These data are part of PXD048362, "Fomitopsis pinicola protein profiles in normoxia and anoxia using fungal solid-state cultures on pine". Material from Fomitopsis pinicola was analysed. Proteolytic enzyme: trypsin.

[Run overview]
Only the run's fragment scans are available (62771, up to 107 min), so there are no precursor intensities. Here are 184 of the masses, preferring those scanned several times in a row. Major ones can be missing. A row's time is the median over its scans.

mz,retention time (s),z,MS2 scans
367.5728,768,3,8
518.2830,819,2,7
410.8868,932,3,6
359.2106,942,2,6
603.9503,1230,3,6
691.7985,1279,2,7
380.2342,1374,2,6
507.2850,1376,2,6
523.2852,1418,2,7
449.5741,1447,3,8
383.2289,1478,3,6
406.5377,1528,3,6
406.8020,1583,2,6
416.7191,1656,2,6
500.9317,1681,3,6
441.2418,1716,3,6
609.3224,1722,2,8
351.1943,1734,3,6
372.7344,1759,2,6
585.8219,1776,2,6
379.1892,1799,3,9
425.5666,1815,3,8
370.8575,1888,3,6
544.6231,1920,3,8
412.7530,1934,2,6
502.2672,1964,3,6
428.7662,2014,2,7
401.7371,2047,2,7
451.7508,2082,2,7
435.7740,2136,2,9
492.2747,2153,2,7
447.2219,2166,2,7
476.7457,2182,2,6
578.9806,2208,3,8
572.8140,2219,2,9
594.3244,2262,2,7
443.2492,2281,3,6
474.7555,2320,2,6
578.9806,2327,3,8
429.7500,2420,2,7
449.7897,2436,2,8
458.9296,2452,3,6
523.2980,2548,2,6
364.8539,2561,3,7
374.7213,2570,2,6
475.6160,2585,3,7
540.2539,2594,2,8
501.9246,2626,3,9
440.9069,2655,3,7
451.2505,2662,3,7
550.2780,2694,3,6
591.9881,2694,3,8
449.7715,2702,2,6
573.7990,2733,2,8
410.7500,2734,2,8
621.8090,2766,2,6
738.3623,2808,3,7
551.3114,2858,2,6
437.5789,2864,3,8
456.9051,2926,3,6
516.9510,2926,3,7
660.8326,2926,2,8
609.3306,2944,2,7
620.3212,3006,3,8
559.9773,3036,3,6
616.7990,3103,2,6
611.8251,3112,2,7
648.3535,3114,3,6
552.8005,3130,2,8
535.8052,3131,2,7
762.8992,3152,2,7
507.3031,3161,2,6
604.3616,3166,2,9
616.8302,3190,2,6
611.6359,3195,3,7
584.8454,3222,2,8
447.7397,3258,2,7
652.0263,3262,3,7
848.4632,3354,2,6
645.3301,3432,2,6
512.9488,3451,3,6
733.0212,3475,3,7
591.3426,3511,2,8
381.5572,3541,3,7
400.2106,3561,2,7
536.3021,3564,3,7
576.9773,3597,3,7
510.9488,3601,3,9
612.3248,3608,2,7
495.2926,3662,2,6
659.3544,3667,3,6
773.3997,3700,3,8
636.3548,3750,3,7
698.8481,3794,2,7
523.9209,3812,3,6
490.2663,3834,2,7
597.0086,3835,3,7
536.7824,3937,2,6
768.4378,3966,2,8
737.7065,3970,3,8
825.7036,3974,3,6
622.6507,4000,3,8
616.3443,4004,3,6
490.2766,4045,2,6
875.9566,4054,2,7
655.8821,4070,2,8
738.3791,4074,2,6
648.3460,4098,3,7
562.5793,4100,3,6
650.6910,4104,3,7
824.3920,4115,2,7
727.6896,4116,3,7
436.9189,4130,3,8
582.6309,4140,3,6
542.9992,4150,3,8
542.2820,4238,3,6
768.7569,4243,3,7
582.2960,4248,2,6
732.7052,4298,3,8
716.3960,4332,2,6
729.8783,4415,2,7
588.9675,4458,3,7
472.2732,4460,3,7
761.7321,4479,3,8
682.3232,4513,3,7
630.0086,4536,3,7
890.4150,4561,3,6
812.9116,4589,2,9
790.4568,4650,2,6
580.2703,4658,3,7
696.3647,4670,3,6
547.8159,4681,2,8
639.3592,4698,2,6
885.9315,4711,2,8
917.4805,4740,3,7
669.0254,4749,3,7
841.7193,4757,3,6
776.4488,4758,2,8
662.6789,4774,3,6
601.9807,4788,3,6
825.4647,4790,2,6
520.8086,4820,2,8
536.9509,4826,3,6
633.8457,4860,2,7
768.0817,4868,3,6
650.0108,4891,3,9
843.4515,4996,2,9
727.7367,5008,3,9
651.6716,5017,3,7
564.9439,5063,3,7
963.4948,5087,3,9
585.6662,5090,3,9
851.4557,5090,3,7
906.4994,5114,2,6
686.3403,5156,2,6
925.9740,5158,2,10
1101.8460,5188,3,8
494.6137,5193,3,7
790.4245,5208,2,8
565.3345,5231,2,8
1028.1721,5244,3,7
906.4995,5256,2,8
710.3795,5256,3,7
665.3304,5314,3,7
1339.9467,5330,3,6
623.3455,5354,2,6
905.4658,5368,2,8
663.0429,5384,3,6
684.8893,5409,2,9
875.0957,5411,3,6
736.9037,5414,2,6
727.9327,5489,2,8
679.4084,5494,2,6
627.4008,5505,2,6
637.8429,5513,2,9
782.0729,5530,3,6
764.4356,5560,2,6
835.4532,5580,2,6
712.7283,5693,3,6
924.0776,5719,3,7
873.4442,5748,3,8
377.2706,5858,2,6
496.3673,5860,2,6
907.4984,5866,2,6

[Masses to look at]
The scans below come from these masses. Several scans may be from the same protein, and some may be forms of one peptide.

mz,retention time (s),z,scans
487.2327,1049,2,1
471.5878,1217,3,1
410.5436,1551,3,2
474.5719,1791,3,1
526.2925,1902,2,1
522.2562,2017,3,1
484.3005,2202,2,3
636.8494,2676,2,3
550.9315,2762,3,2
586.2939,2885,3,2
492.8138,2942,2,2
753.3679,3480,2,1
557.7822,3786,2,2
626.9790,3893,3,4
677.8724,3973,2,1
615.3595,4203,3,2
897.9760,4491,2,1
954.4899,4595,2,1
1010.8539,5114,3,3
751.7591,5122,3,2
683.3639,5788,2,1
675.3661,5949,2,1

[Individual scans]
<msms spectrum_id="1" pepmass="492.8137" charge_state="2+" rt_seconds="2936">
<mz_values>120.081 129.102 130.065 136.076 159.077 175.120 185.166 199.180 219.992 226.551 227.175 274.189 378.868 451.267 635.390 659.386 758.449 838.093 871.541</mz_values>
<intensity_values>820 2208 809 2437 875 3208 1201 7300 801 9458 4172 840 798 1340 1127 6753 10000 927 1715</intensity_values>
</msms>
Candidates, best first:
1. ILVGTNLVR | 95%
Fragment annotation:
  758.45 y(7)
  199.18 a(2)
  659.39 y(6)
  227.18 b(2)
  175.12 y(1)
  871.54 y(8)
  159.08 GT internal
  274.19 y(2)

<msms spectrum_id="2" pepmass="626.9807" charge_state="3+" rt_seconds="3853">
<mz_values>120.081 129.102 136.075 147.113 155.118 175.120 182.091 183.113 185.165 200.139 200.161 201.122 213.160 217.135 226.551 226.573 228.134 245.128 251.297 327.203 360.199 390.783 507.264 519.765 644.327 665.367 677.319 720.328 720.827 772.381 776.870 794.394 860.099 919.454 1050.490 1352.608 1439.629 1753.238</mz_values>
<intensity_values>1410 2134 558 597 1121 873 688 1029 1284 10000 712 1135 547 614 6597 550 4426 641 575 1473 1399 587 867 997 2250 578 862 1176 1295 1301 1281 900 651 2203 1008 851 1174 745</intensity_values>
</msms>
Candidates, best first:
1. NIVLSGGSTMFQHFGQR | 99%
Fragment annotation:
  200.14 a(2)
  228.13 b(2)
  644.33 y(5)
  919.45 y(7)
  327.20 b(3)
  120.08 Imm-F
  360.20 y(3)
  772.38 y(6)
  720.83 y(13)^2 M+1
  185.17 IV-CO internal
  776.87 y(14)^2
  720.33 y(13)^2
  1439.63 y(13)
  201.12 LS internal
  183.11 LS-H2O internal
  1050.49 y(8)
  175.12 y(1)
  507.26 y(4)
  1352.61 y(12)
  213.16 IV internal

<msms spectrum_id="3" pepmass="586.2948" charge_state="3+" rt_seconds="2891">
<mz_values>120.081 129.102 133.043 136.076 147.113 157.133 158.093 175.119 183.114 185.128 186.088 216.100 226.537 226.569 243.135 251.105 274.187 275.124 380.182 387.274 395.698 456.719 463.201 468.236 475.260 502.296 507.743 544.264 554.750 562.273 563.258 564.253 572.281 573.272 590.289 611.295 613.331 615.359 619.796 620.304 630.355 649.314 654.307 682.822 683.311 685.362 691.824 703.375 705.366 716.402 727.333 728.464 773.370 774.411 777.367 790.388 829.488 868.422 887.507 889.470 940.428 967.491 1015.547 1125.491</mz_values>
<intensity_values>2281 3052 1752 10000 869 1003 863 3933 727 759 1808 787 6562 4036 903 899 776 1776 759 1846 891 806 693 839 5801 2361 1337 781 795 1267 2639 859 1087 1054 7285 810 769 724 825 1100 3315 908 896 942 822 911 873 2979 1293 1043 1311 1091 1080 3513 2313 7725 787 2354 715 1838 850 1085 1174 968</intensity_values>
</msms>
Candidates, best first:
1. VKENFSYVC(cam)QDIVR | 99%
Fragment annotation:
  136.08 Imm-Y
  790.39 y(6)
  175.12 y(1)
  630.36 y(5)
  502.30 y(4)
  868.42 b(7)
  120.08 Imm-F
  387.27 y(3)
  889.47 y(7)
  133.04 Imm-C(cam)
  705.37 b(6)
  967.49 b(8)
  773.37 y(6)-NH3
  395.70 y(6)^2
  691.82 y(11)-H2O^2
  158.09 y(1)-NH3
  564.25 b(9)^2
  274.19 y(2)
  613.33 y(5)-NH3

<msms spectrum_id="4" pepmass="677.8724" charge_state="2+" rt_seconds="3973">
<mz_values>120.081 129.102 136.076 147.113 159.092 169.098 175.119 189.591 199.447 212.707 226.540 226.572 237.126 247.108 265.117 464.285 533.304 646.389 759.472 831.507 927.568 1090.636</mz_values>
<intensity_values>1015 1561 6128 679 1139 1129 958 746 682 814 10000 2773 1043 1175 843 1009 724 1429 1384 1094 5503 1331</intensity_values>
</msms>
Candidates, best first:
1. YTYPALITASVR | 99%
Fragment annotation:
  136.08 Imm-Y
  927.57 y(9)
  646.39 y(6)
  759.47 y(7)
  247.11 b(2)-H2O
  169.10 PA internal
  237.13 a(2)
  464.29 y(9)^2
  175.12 y(1)
  265.12 b(2)
  533.30 y(5)

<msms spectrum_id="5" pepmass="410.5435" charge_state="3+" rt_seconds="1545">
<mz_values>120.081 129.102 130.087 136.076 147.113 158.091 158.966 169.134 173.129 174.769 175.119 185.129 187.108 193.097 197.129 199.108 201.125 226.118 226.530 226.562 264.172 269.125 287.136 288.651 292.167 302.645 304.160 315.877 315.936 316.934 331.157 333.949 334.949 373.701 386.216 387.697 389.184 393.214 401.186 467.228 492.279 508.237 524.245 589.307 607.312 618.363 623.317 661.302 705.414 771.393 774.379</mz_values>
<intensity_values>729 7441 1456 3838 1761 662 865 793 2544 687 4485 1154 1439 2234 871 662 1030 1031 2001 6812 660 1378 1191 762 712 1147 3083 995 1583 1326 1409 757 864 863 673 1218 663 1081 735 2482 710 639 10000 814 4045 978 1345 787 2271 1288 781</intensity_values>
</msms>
Candidates, best first:
1. KYTVDVGYER | 99%
Fragment annotation:
  524.25 y(4)
  175.12 y(1)
  607.31 b(5)
  136.08 Imm-Y
  304.16 y(2)
  467.23 y(3)
  623.32 y(5)
  287.14 y(2)-NH3
  393.21 b(3)
  589.31 b(5)-H2O
  292.17 b(2)
  492.28 b(4)
  158.09 y(1)-NH3
  264.17 a(2)

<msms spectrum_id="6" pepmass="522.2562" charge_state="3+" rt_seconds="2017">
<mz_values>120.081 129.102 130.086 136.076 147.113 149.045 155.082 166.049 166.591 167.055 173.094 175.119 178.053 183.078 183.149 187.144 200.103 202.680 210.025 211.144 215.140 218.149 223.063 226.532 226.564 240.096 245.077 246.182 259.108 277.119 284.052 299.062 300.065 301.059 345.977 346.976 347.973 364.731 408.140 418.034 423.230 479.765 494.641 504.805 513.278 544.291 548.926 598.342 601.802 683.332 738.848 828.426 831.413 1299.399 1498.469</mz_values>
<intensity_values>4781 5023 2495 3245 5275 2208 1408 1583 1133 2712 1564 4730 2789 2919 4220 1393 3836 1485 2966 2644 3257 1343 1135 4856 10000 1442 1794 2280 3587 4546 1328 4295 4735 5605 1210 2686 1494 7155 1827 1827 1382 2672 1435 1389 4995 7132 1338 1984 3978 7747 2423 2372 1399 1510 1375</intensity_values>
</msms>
Candidates, best first:
1. AQYDEIGPSIC(cam)RR | 99%
Fragment annotation:
  683.33 y(11)^2
  544.29 y(9)^2
  175.12 y(1)
  601.80 y(10)^2
  200.10 b(2)
  136.08 Imm-Y
  183.08 b(2)-NH3
  479.77 y(8)^2
  738.85 y(12)-NH3^2
  828.43 y(7)-NH3
  408.14 YDE internal
  423.23 y(7)^2

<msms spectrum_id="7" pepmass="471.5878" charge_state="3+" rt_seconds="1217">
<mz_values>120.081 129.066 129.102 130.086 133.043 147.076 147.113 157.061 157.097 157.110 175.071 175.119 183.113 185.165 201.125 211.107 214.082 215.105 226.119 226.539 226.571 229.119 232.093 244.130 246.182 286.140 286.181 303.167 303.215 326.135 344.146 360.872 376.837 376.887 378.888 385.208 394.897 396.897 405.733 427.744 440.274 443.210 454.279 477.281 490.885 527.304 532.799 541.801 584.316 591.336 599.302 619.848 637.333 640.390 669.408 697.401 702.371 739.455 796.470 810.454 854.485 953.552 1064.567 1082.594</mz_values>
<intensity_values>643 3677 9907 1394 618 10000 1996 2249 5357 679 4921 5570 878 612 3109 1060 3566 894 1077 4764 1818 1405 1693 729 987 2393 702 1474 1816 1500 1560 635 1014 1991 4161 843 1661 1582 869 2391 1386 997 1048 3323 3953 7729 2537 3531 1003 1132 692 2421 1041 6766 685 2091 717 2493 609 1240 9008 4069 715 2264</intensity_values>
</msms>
Candidates, best first:
1. SSGVEVDVISHKR | 99%
Fragment annotation:
  147.08 a(2)
  129.10 GV-CO internal
  854.49 y(7)
  527.30 y(4)
  640.39 y(5)
  175.12 y(1)
  157.10 GV internal
  175.07 b(2)
  953.55 y(8)
  214.08 b(3)-H2O
  541.80 y(9)^2
  477.28 y(8)^2
  201.13 IS internal
  532.80 y(9)-H2O^2
  739.46 y(6)
  619.85 y(11)^2
  286.14 GVE internal
  427.74 y(7)^2
  1082.59 y(9)
  157.06 b(2)-H2O
  303.22 y(2)
  232.09 b(3)
  344.15 EVD internal
  326.14 EVD-H2O internal
  229.12 VE internal
  440.27 y(3)
  591.34 y(10)^2
  226.12 SGV-H2O internal
  211.11 VE-H2O internal
  215.11 VD internal
  183.11 IS-H2O internal
  385.21 GVEV internal
  244.13 SGV internal
  157.11 y(1)-H2O

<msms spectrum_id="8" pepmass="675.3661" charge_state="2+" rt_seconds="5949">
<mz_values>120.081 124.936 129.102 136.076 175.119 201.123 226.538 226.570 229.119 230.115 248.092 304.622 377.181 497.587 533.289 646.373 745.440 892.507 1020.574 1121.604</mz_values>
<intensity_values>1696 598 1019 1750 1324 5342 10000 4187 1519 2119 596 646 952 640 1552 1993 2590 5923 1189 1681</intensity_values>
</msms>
Candidates, best first:
1. DITQFVLNLMR | 99%
Fragment annotation:
  892.51 y(7)
  201.12 a(2)
  745.44 y(6)
  230.12 TQ internal
  646.37 y(5)
  120.08 Imm-F
  1121.60 y(9)
  533.29 y(4)
  229.12 b(2)
  175.12 y(1)
  1020.57 y(8)
  377.18 TQF internal

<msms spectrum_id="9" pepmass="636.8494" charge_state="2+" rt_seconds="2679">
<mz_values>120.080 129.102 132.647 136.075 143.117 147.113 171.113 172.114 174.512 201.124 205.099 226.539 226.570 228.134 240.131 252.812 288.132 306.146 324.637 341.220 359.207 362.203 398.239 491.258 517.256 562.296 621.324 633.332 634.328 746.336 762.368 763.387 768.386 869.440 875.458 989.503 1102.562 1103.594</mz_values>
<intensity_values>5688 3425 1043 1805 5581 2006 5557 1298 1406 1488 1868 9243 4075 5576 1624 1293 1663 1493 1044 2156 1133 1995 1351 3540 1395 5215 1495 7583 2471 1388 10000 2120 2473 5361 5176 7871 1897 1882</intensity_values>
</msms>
Candidates, best first:
1. AVINLEAAGTTGR | 99%
Fragment annotation:
  762.37 y(8)
  989.50 y(10)
  633.33 y(7)
  143.12 a(2)
  228.13 IN internal
  171.11 b(2)
  562.30 y(6)
  875.46 y(9)
  491.26 y(5)
  341.22 INL internal
  398.24 b(4)

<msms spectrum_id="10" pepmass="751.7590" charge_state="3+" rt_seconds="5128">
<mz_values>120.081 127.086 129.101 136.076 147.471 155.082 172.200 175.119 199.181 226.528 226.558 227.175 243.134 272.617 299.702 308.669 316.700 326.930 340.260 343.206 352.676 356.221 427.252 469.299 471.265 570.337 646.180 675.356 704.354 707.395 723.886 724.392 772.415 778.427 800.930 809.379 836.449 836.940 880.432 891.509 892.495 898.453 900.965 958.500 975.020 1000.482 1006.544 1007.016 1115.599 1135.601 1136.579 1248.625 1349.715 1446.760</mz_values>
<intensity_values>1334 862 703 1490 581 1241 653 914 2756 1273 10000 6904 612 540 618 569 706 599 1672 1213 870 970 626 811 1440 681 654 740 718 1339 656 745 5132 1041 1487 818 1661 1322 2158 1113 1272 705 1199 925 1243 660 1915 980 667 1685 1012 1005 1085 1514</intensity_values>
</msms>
Candidates, best first:
1. ILIIEAGPPTLEDLAHVQPAR | 99%
Fragment annotation:
  227.18 b(2)
  772.42 y(14)^2
  199.18 a(2)
  1006.54 y(9)
  1135.60 y(10)
  340.26 b(3)
  836.45 y(16)^2
  1446.76 y(13)
  800.93 y(15)^2
  471.27 y(4)
  707.40 y(6)
  155.08 GP internal
  343.21 y(3)
  900.97 y(17)^2
  891.51 y(8)
  1349.72 y(12)
  778.43 y(7)
  356.22 IIE internal
  175.12 y(1)
  127.09 GP-CO internal
  469.30 LIIE internal
  724.39 y(13)^2 M+1
  675.36 y(12)^2
  570.34 y(5)
  723.89 y(13)^2
  427.25 IIEA internal
  243.13 IE internal

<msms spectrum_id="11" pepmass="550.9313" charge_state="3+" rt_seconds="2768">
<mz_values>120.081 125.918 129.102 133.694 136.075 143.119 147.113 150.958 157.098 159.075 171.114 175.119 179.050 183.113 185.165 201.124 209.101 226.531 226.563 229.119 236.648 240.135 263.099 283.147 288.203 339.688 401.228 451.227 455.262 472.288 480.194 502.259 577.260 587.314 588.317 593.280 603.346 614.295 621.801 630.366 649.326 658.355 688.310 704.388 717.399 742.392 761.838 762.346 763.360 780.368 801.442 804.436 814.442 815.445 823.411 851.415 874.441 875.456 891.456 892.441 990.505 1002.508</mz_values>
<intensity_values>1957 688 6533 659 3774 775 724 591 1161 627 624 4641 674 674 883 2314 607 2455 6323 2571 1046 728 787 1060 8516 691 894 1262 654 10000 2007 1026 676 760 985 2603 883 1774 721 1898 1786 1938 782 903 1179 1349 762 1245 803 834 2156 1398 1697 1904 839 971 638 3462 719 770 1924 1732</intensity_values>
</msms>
Candidates, best first:
1. KFDEEPYKYFER | 99%
Fragment annotation:
  175.12 y(1)
  136.08 Imm-Y
  120.08 Imm-F
  614.30 y(4)
  1002.51 y(7)
  742.39 y(5)
  451.23 y(3)
  762.35 y(11)^2 M+1
  688.31 y(10)^2
  761.84 y(11)^2
  621.80 y(9)-H2O^2
Looks chimeric with: NNHNILQGVADPSLR, charge 3, m/z 549.96; its peaks: y(2) 288.20, y(4) 472.29, b(4) 480.19, y(5) 587.31, b(5) 593.28, y(6) 658.36, y(8) 814.44, b(9) 990.51

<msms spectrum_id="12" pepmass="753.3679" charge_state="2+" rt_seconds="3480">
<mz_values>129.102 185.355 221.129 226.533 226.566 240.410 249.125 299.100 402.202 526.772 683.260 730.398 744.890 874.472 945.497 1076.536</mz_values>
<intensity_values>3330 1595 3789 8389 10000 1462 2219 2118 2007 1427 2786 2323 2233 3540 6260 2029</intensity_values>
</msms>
Candidates, best first:
1. DGSGLMASNGIDAGIK | 60%
Fragment annotation:
  945.50 y(10)
  874.47 y(9)
  129.10 y(1)-H2O
  299.10 b(4)-H2O
  1076.54 y(11)

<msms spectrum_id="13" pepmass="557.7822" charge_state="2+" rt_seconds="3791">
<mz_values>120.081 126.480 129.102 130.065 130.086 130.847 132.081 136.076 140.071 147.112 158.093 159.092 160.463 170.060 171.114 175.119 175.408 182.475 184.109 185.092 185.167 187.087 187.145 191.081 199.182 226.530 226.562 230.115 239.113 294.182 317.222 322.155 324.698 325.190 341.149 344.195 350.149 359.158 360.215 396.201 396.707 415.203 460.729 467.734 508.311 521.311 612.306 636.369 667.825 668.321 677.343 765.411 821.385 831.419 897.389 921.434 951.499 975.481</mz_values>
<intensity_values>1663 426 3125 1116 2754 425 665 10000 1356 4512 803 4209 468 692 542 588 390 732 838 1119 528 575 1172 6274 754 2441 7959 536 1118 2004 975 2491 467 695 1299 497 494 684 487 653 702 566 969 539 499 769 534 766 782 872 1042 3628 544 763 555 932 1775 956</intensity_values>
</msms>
Candidates, best first:
1. YWEQTIFK | 99%
Fragment annotation:
  136.08 Imm-Y
  147.11 y(1)
  159.09 Imm-W
  765.41 y(6)
  129.10 y(1)-H2O
  130.09 y(1)-NH3
  322.16 a(2)
  294.18 y(2)
  951.50 y(7)
  120.08 Imm-F
  636.37 y(5)
  359.16 EQT internal
  821.39 b(6)
  467.73 y(7)-NH3^2
  230.12 QT internal
  508.31 y(4)
  350.15 b(2)

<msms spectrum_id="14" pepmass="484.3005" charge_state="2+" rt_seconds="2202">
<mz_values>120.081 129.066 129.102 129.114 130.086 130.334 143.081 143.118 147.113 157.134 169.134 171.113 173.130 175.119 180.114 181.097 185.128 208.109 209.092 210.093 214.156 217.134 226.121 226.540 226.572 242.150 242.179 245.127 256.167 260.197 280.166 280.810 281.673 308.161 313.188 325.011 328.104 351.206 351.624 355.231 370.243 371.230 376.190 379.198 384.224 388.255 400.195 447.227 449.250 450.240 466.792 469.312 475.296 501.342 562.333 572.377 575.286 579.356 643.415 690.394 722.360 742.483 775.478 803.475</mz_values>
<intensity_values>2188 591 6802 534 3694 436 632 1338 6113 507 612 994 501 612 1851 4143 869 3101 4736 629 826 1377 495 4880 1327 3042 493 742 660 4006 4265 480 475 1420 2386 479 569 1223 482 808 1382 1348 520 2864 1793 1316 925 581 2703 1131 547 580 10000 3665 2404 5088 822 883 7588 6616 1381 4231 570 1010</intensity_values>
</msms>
Candidates, best first:
1. QPVAALQIK | 99%
Fragment annotation:
  475.30 parent-H2O^2
  643.42 y(6)
  129.10 y(1)-H2O
  690.39 b(7)-H2O
  147.11 y(1)
  572.38 y(5)
  209.09 b(2)-NH3
  742.48 y(7)
  260.20 y(2)
  130.09 y(1)-NH3
  501.34 y(4)
  208.11 b(2)-H2O
  242.15 LQ internal
  379.20 b(4)-NH3
  449.25 b(5)-H2O
  562.33 b(6)-H2O
  313.19 ALQ internal
  384.22 AALQ internal
  308.16 b(3)-NH3
  370.24 y(3)-H2O
  371.23 y(3)-NH3
  143.12 VA-CO internal
  388.26 y(3)
  450.24 b(5)-NH3
  803.48 b(8)-H2O
  171.11 VA internal
  185.13 AL internal
  214.16 LQ-CO internal
  256.17 AAL internal
  143.08 AA internal
  210.09 b(2)-NH3 M+1
  157.13 AL-CO internal
  226.12 b(2)

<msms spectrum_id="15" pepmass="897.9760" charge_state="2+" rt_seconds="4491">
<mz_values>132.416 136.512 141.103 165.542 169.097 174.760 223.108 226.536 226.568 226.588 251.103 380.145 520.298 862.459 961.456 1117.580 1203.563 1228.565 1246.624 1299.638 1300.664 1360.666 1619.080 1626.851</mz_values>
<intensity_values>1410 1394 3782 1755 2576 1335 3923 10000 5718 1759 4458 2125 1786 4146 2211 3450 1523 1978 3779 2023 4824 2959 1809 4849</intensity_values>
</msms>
Candidates, best first:
1. APPGLLEGVQTPDMITR | 90%
Fragment annotation:
  1626.85 y(15)
  862.46 y(16)^2
  141.10 a(2)
  1246.62 y(11)
  1117.58 y(10)
  169.10 b(2)
  520.30 y(4)

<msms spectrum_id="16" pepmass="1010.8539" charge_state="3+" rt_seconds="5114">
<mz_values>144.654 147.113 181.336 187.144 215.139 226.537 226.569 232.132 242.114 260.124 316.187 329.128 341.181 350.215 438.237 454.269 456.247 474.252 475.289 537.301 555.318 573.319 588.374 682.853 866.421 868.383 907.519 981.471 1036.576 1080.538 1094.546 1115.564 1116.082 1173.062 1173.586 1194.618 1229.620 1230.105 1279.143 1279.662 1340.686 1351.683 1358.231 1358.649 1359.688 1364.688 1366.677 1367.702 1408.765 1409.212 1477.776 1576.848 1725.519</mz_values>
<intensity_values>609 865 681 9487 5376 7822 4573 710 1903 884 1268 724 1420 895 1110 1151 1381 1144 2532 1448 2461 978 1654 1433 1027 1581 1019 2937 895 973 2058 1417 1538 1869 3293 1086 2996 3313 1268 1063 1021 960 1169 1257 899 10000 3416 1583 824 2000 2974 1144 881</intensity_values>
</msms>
Candidates, best first:
1. TLTGTVIDSGDGVTHVIPC(cam)AEGYVIGSAIK | 90%
Fragment annotation:
  1364.69 y(13)
  187.14 a(2)
  215.14 b(2)
  1229.62 y(24)^2
  1477.78 y(14)
  475.29 y(5)
  555.32 b(6)-H2O
  242.11 TGT-H2O internal
  1173.06 y(23)^2
  588.37 y(6)
  682.85 y(13)^2
  1115.56 y(22)^2
  456.25 b(5)-H2O
  316.19 b(3)
  1279.14 y(25)^2
  454.27 y(9)^2
  474.25 b(5)
  1576.85 y(15)
  907.52 y(9)
  573.32 b(6)
  1036.58 y(10)
  260.12 TGT internal
  147.11 y(1)
  329.13 PC(cam)A internal

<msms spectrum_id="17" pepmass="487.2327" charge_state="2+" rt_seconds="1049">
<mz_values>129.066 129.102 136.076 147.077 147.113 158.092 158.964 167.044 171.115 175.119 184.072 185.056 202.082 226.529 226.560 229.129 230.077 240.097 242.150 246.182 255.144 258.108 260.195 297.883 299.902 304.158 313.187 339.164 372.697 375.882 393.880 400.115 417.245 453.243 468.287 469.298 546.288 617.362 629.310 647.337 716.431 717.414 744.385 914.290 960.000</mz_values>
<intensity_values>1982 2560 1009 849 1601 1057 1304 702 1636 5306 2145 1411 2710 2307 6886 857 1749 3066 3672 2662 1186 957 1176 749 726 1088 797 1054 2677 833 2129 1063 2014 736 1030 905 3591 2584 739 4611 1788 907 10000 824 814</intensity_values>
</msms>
Candidates, best first:
1. NDPTEIER | 99%
Fragment annotation:
  744.39 y(6)
  175.12 y(1)
  647.34 y(5)
  546.29 y(4)
  202.08 a(2)
  372.70 y(6)^2
  417.25 y(3)
  230.08 b(2)
  304.16 y(2)
  158.09 y(1)-NH3

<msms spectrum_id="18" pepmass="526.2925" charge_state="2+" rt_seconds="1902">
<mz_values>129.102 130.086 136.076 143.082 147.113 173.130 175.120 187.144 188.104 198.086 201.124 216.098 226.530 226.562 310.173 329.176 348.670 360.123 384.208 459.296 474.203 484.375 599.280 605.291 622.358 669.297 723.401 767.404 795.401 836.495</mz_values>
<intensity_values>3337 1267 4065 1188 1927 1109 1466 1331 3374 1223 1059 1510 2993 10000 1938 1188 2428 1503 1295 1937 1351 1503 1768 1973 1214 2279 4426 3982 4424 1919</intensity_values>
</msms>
Candidates, best first:
1. NTLTYIQAK | 99%
Fragment annotation:
  723.40 y(6)
  136.08 Imm-Y
  188.10 a(2)
  129.10 y(1)-H2O
  459.30 y(4)
  147.11 y(1)
  836.50 y(7)
  216.10 b(2)
  130.09 y(1)-NH3
  198.09 b(2)-H2O
  622.36 y(5)
  329.18 b(3)
  201.12 y(2)-NH3

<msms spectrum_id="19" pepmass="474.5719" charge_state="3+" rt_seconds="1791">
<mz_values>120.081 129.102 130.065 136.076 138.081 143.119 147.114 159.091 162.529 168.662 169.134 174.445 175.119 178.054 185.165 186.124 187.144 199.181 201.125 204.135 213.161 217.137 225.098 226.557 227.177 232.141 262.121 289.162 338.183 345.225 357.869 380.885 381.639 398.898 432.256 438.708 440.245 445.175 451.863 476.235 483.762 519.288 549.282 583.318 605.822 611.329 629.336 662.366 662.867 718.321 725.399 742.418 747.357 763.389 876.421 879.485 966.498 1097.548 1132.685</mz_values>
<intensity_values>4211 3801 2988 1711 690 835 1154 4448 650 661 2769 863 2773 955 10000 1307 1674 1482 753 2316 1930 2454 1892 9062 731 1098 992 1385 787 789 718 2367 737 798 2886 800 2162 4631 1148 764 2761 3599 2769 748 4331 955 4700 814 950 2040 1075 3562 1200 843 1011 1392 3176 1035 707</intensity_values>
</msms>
Candidates, best first:
1. FNVGKESEELGGR | 90%
Fragment annotation:
  120.08 Imm-F
  175.12 y(1)
  289.16 y(3)
  747.36 y(7)
  232.14 y(2)
  876.42 y(8)
  262.12 b(2)
  438.71 y(8)^2
  338.18 b(6)^2
Looks chimeric with: VILMSHLGRPDGK, charge 3, m/z 474.93; its peaks: y(1) 147.11, y(2) 204.14, b(2) 213.16, y(6) 629.34, y(7) 742.42, y(8) 879.49, y(10) 1097.55

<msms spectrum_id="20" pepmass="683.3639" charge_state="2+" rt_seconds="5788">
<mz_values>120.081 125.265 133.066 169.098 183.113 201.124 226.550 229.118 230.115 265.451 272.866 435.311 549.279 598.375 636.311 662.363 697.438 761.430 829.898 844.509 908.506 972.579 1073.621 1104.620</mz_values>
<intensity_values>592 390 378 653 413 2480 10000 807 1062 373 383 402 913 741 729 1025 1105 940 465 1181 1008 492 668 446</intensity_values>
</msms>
Relative to scan 8, the neutral mass is about 16.00 Da heavier. The peaks in common include that scan's b(2). Shifted by that mass: scan 8's y(4) to 549.28, y(5) to 662.36, y(6) to 761.43, y(7) to 908.51.
Candidates, best first:
1. DITQFVLNLM(ox)R | 99%
Fragment annotation:
  201.12 a(2)
  662.36 y(5)
  908.51 y(7)
  761.43 y(6)
  549.28 y(4)
  229.12 b(2)
  120.08 Imm-F

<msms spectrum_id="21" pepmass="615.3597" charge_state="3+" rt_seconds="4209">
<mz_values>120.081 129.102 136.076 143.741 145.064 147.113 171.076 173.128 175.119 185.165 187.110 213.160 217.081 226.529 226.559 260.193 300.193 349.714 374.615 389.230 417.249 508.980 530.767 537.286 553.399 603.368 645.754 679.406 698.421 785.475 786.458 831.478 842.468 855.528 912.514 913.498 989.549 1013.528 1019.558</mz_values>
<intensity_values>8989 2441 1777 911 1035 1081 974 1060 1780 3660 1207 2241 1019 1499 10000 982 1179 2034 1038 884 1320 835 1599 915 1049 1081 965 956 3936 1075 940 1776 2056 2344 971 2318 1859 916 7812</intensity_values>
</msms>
Candidates, best first:
1. KLVLVSSGAFGSPAILER | 90%
Fragment annotation:
  120.08 Imm-F
  698.42 y(6)
  855.53 b(9)
  842.47 y(8)
  349.71 y(6)^2
  989.55 y(9)
  175.12 y(1)
  417.25 y(3)
  300.19 LVS internal
  553.40 b(5)

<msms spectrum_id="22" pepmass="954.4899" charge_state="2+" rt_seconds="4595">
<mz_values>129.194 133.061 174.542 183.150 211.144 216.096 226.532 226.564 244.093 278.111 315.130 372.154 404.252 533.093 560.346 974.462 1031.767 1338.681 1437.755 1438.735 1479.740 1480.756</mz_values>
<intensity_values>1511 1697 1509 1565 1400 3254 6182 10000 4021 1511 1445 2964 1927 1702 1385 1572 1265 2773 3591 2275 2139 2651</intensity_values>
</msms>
Candidates, best first:
1. DQAGVVDSSLNVYGVSGLK | 90%
Fragment annotation:
  244.09 b(2)
  1437.76 y(14)
  216.10 a(2)
  372.15 b(4)
  1338.68 y(13)
  404.25 y(4)
  315.13 b(3)
  560.35 y(6)

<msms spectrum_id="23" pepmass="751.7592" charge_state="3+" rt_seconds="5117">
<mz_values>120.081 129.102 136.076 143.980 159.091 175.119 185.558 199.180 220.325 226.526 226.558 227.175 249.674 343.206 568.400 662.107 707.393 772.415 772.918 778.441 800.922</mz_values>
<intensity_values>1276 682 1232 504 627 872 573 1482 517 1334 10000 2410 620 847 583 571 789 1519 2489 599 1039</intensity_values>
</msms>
Same precursor as scan 10 and at about the same time. Recurring here: scan 10's b(2), y(1), y(3), y(6), y(7), y(14)^2 and y(15)^2.
Candidates, best first:
1. ILIIEAGPPTLEDLAHVQPAR | 90%
Fragment annotation:
  772.92 y(14)^2 M+1
  227.18 b(2)
  772.42 y(14)^2
  199.18 a(2)
  800.92 y(15)^2
  175.12 y(1)
  343.21 y(3)
  707.39 y(6)
  778.44 y(7)

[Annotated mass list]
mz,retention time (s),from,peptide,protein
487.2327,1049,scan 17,NDPTEIER,Glucose-methanol-choline oxidoreductase N-terminal domain-containing protein (S8E243)
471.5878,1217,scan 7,SSGVEVDVISHKR,Uncharacterized protein (S8FX09)
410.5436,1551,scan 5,KYTVDVGYER,Uncharacterized protein (S8FX09)
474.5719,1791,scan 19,FNVGKESEELGGR,Glucose-methanol-choline oxidoreductase N-terminal domain-containing protein (S8E243)
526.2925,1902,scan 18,NTLTYIQAK,Vacuolar protein sorting-associated protein 35 (S8DP57)
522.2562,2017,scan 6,AQYDEIGPSIC(cam)RR,Uncharacterized protein (S8FX09)
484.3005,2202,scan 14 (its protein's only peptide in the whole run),QPVAALQIK,Clavaminate synthase-like protein (A0A165P9J0) (rests on one peptide)
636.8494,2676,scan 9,AVINLEAAGTTGR,Peptide hydrolase (S8E916)
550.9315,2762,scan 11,KFDEEPYKYFER,Uncharacterized protein (S8FX09)
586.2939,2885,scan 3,VKENFSYVC(cam)QDIVR,Uncharacterized protein (S8FX09)
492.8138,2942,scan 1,ILVGTNLVR,Vacuolar protein sorting-associated protein 35 (S8DP57)
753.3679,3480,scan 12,DGSGLMASNGIDAGIK (uncertain),"Glucose-methanol-choline oxidoreductase N-terminal domain-containing protein (S8E243), if the peptide is right"
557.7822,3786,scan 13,YWEQTIFK,Uncharacterized protein (S8FX09)
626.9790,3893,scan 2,NIVLSGGSTMFQHFGQR,Uncharacterized protein (S8FX09)
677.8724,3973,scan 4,YTYPALITASVR,Vacuolar protein sorting-associated protein 35 (S8DP57)
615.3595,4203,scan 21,KLVLVSSGAFGSPAILER,Glucose-methanol-choline oxidoreductase N-terminal domain-containing protein (S8E243)
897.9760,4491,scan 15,APPGLLEGVQTPDMITR,Vacuolar protein sorting-associated protein 35 (S8DP57)
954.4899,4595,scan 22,DQAGVVDSSLNVYGVSGLK,Glucose-methanol-choline oxidoreductase N-terminal domain-containing protein (S8E243)
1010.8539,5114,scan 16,TLTGTVIDSGDGVTHVIPC(cam)AEGYVIGSAIK,Uncharacterized protein (S8FX09)
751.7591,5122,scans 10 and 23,ILIIEAGPPTLEDLAHVQPAR,Glucose-methanol-choline oxidoreductase N-terminal domain-containing protein (S8E243)
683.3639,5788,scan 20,DITQFVLNLM(ox)R,Uncharacterized protein (S8FX09)
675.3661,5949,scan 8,DITQFVLNLMR,Uncharacterized protein (S8FX09)

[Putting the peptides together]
- Scans 1, 4, 15 and 18: 4 peptides of Vacuolar protein sorting-associated protein 35 (FOMPIDRAFT_1025930, S8DP57, Fomitopsis schrenkii). These scans cover residues 216-224, 643-654, 903-919 and 923-931 of its 964 residues.
- Scans 2, 3, 5, 6, 7, 8, 11, 13, 16 and 20: 9 peptides of Uncharacterized protein (FOMPIDRAFT_1027245, S8FX09, Fomitopsis schrenkii). These scans cover residues 103-110, 173-202, 210-220, 240-253, 257-268, 279-288, 331-347, 373-385 and 411-423 of its 431 residues.
- Scans 10, 17, 19, 21, 22 and 23: 5 peptides of Glucose-methanol-choline oxidoreductase N-terminal domain-containing protein (FOMPIDRAFT_1031171, S8E243, Fomitopsis schrenkii). These scans cover residues 36-56, 70-82, 262-279, 331-338 and 541-559 of its 596 residues. Scan 12 may belong here too.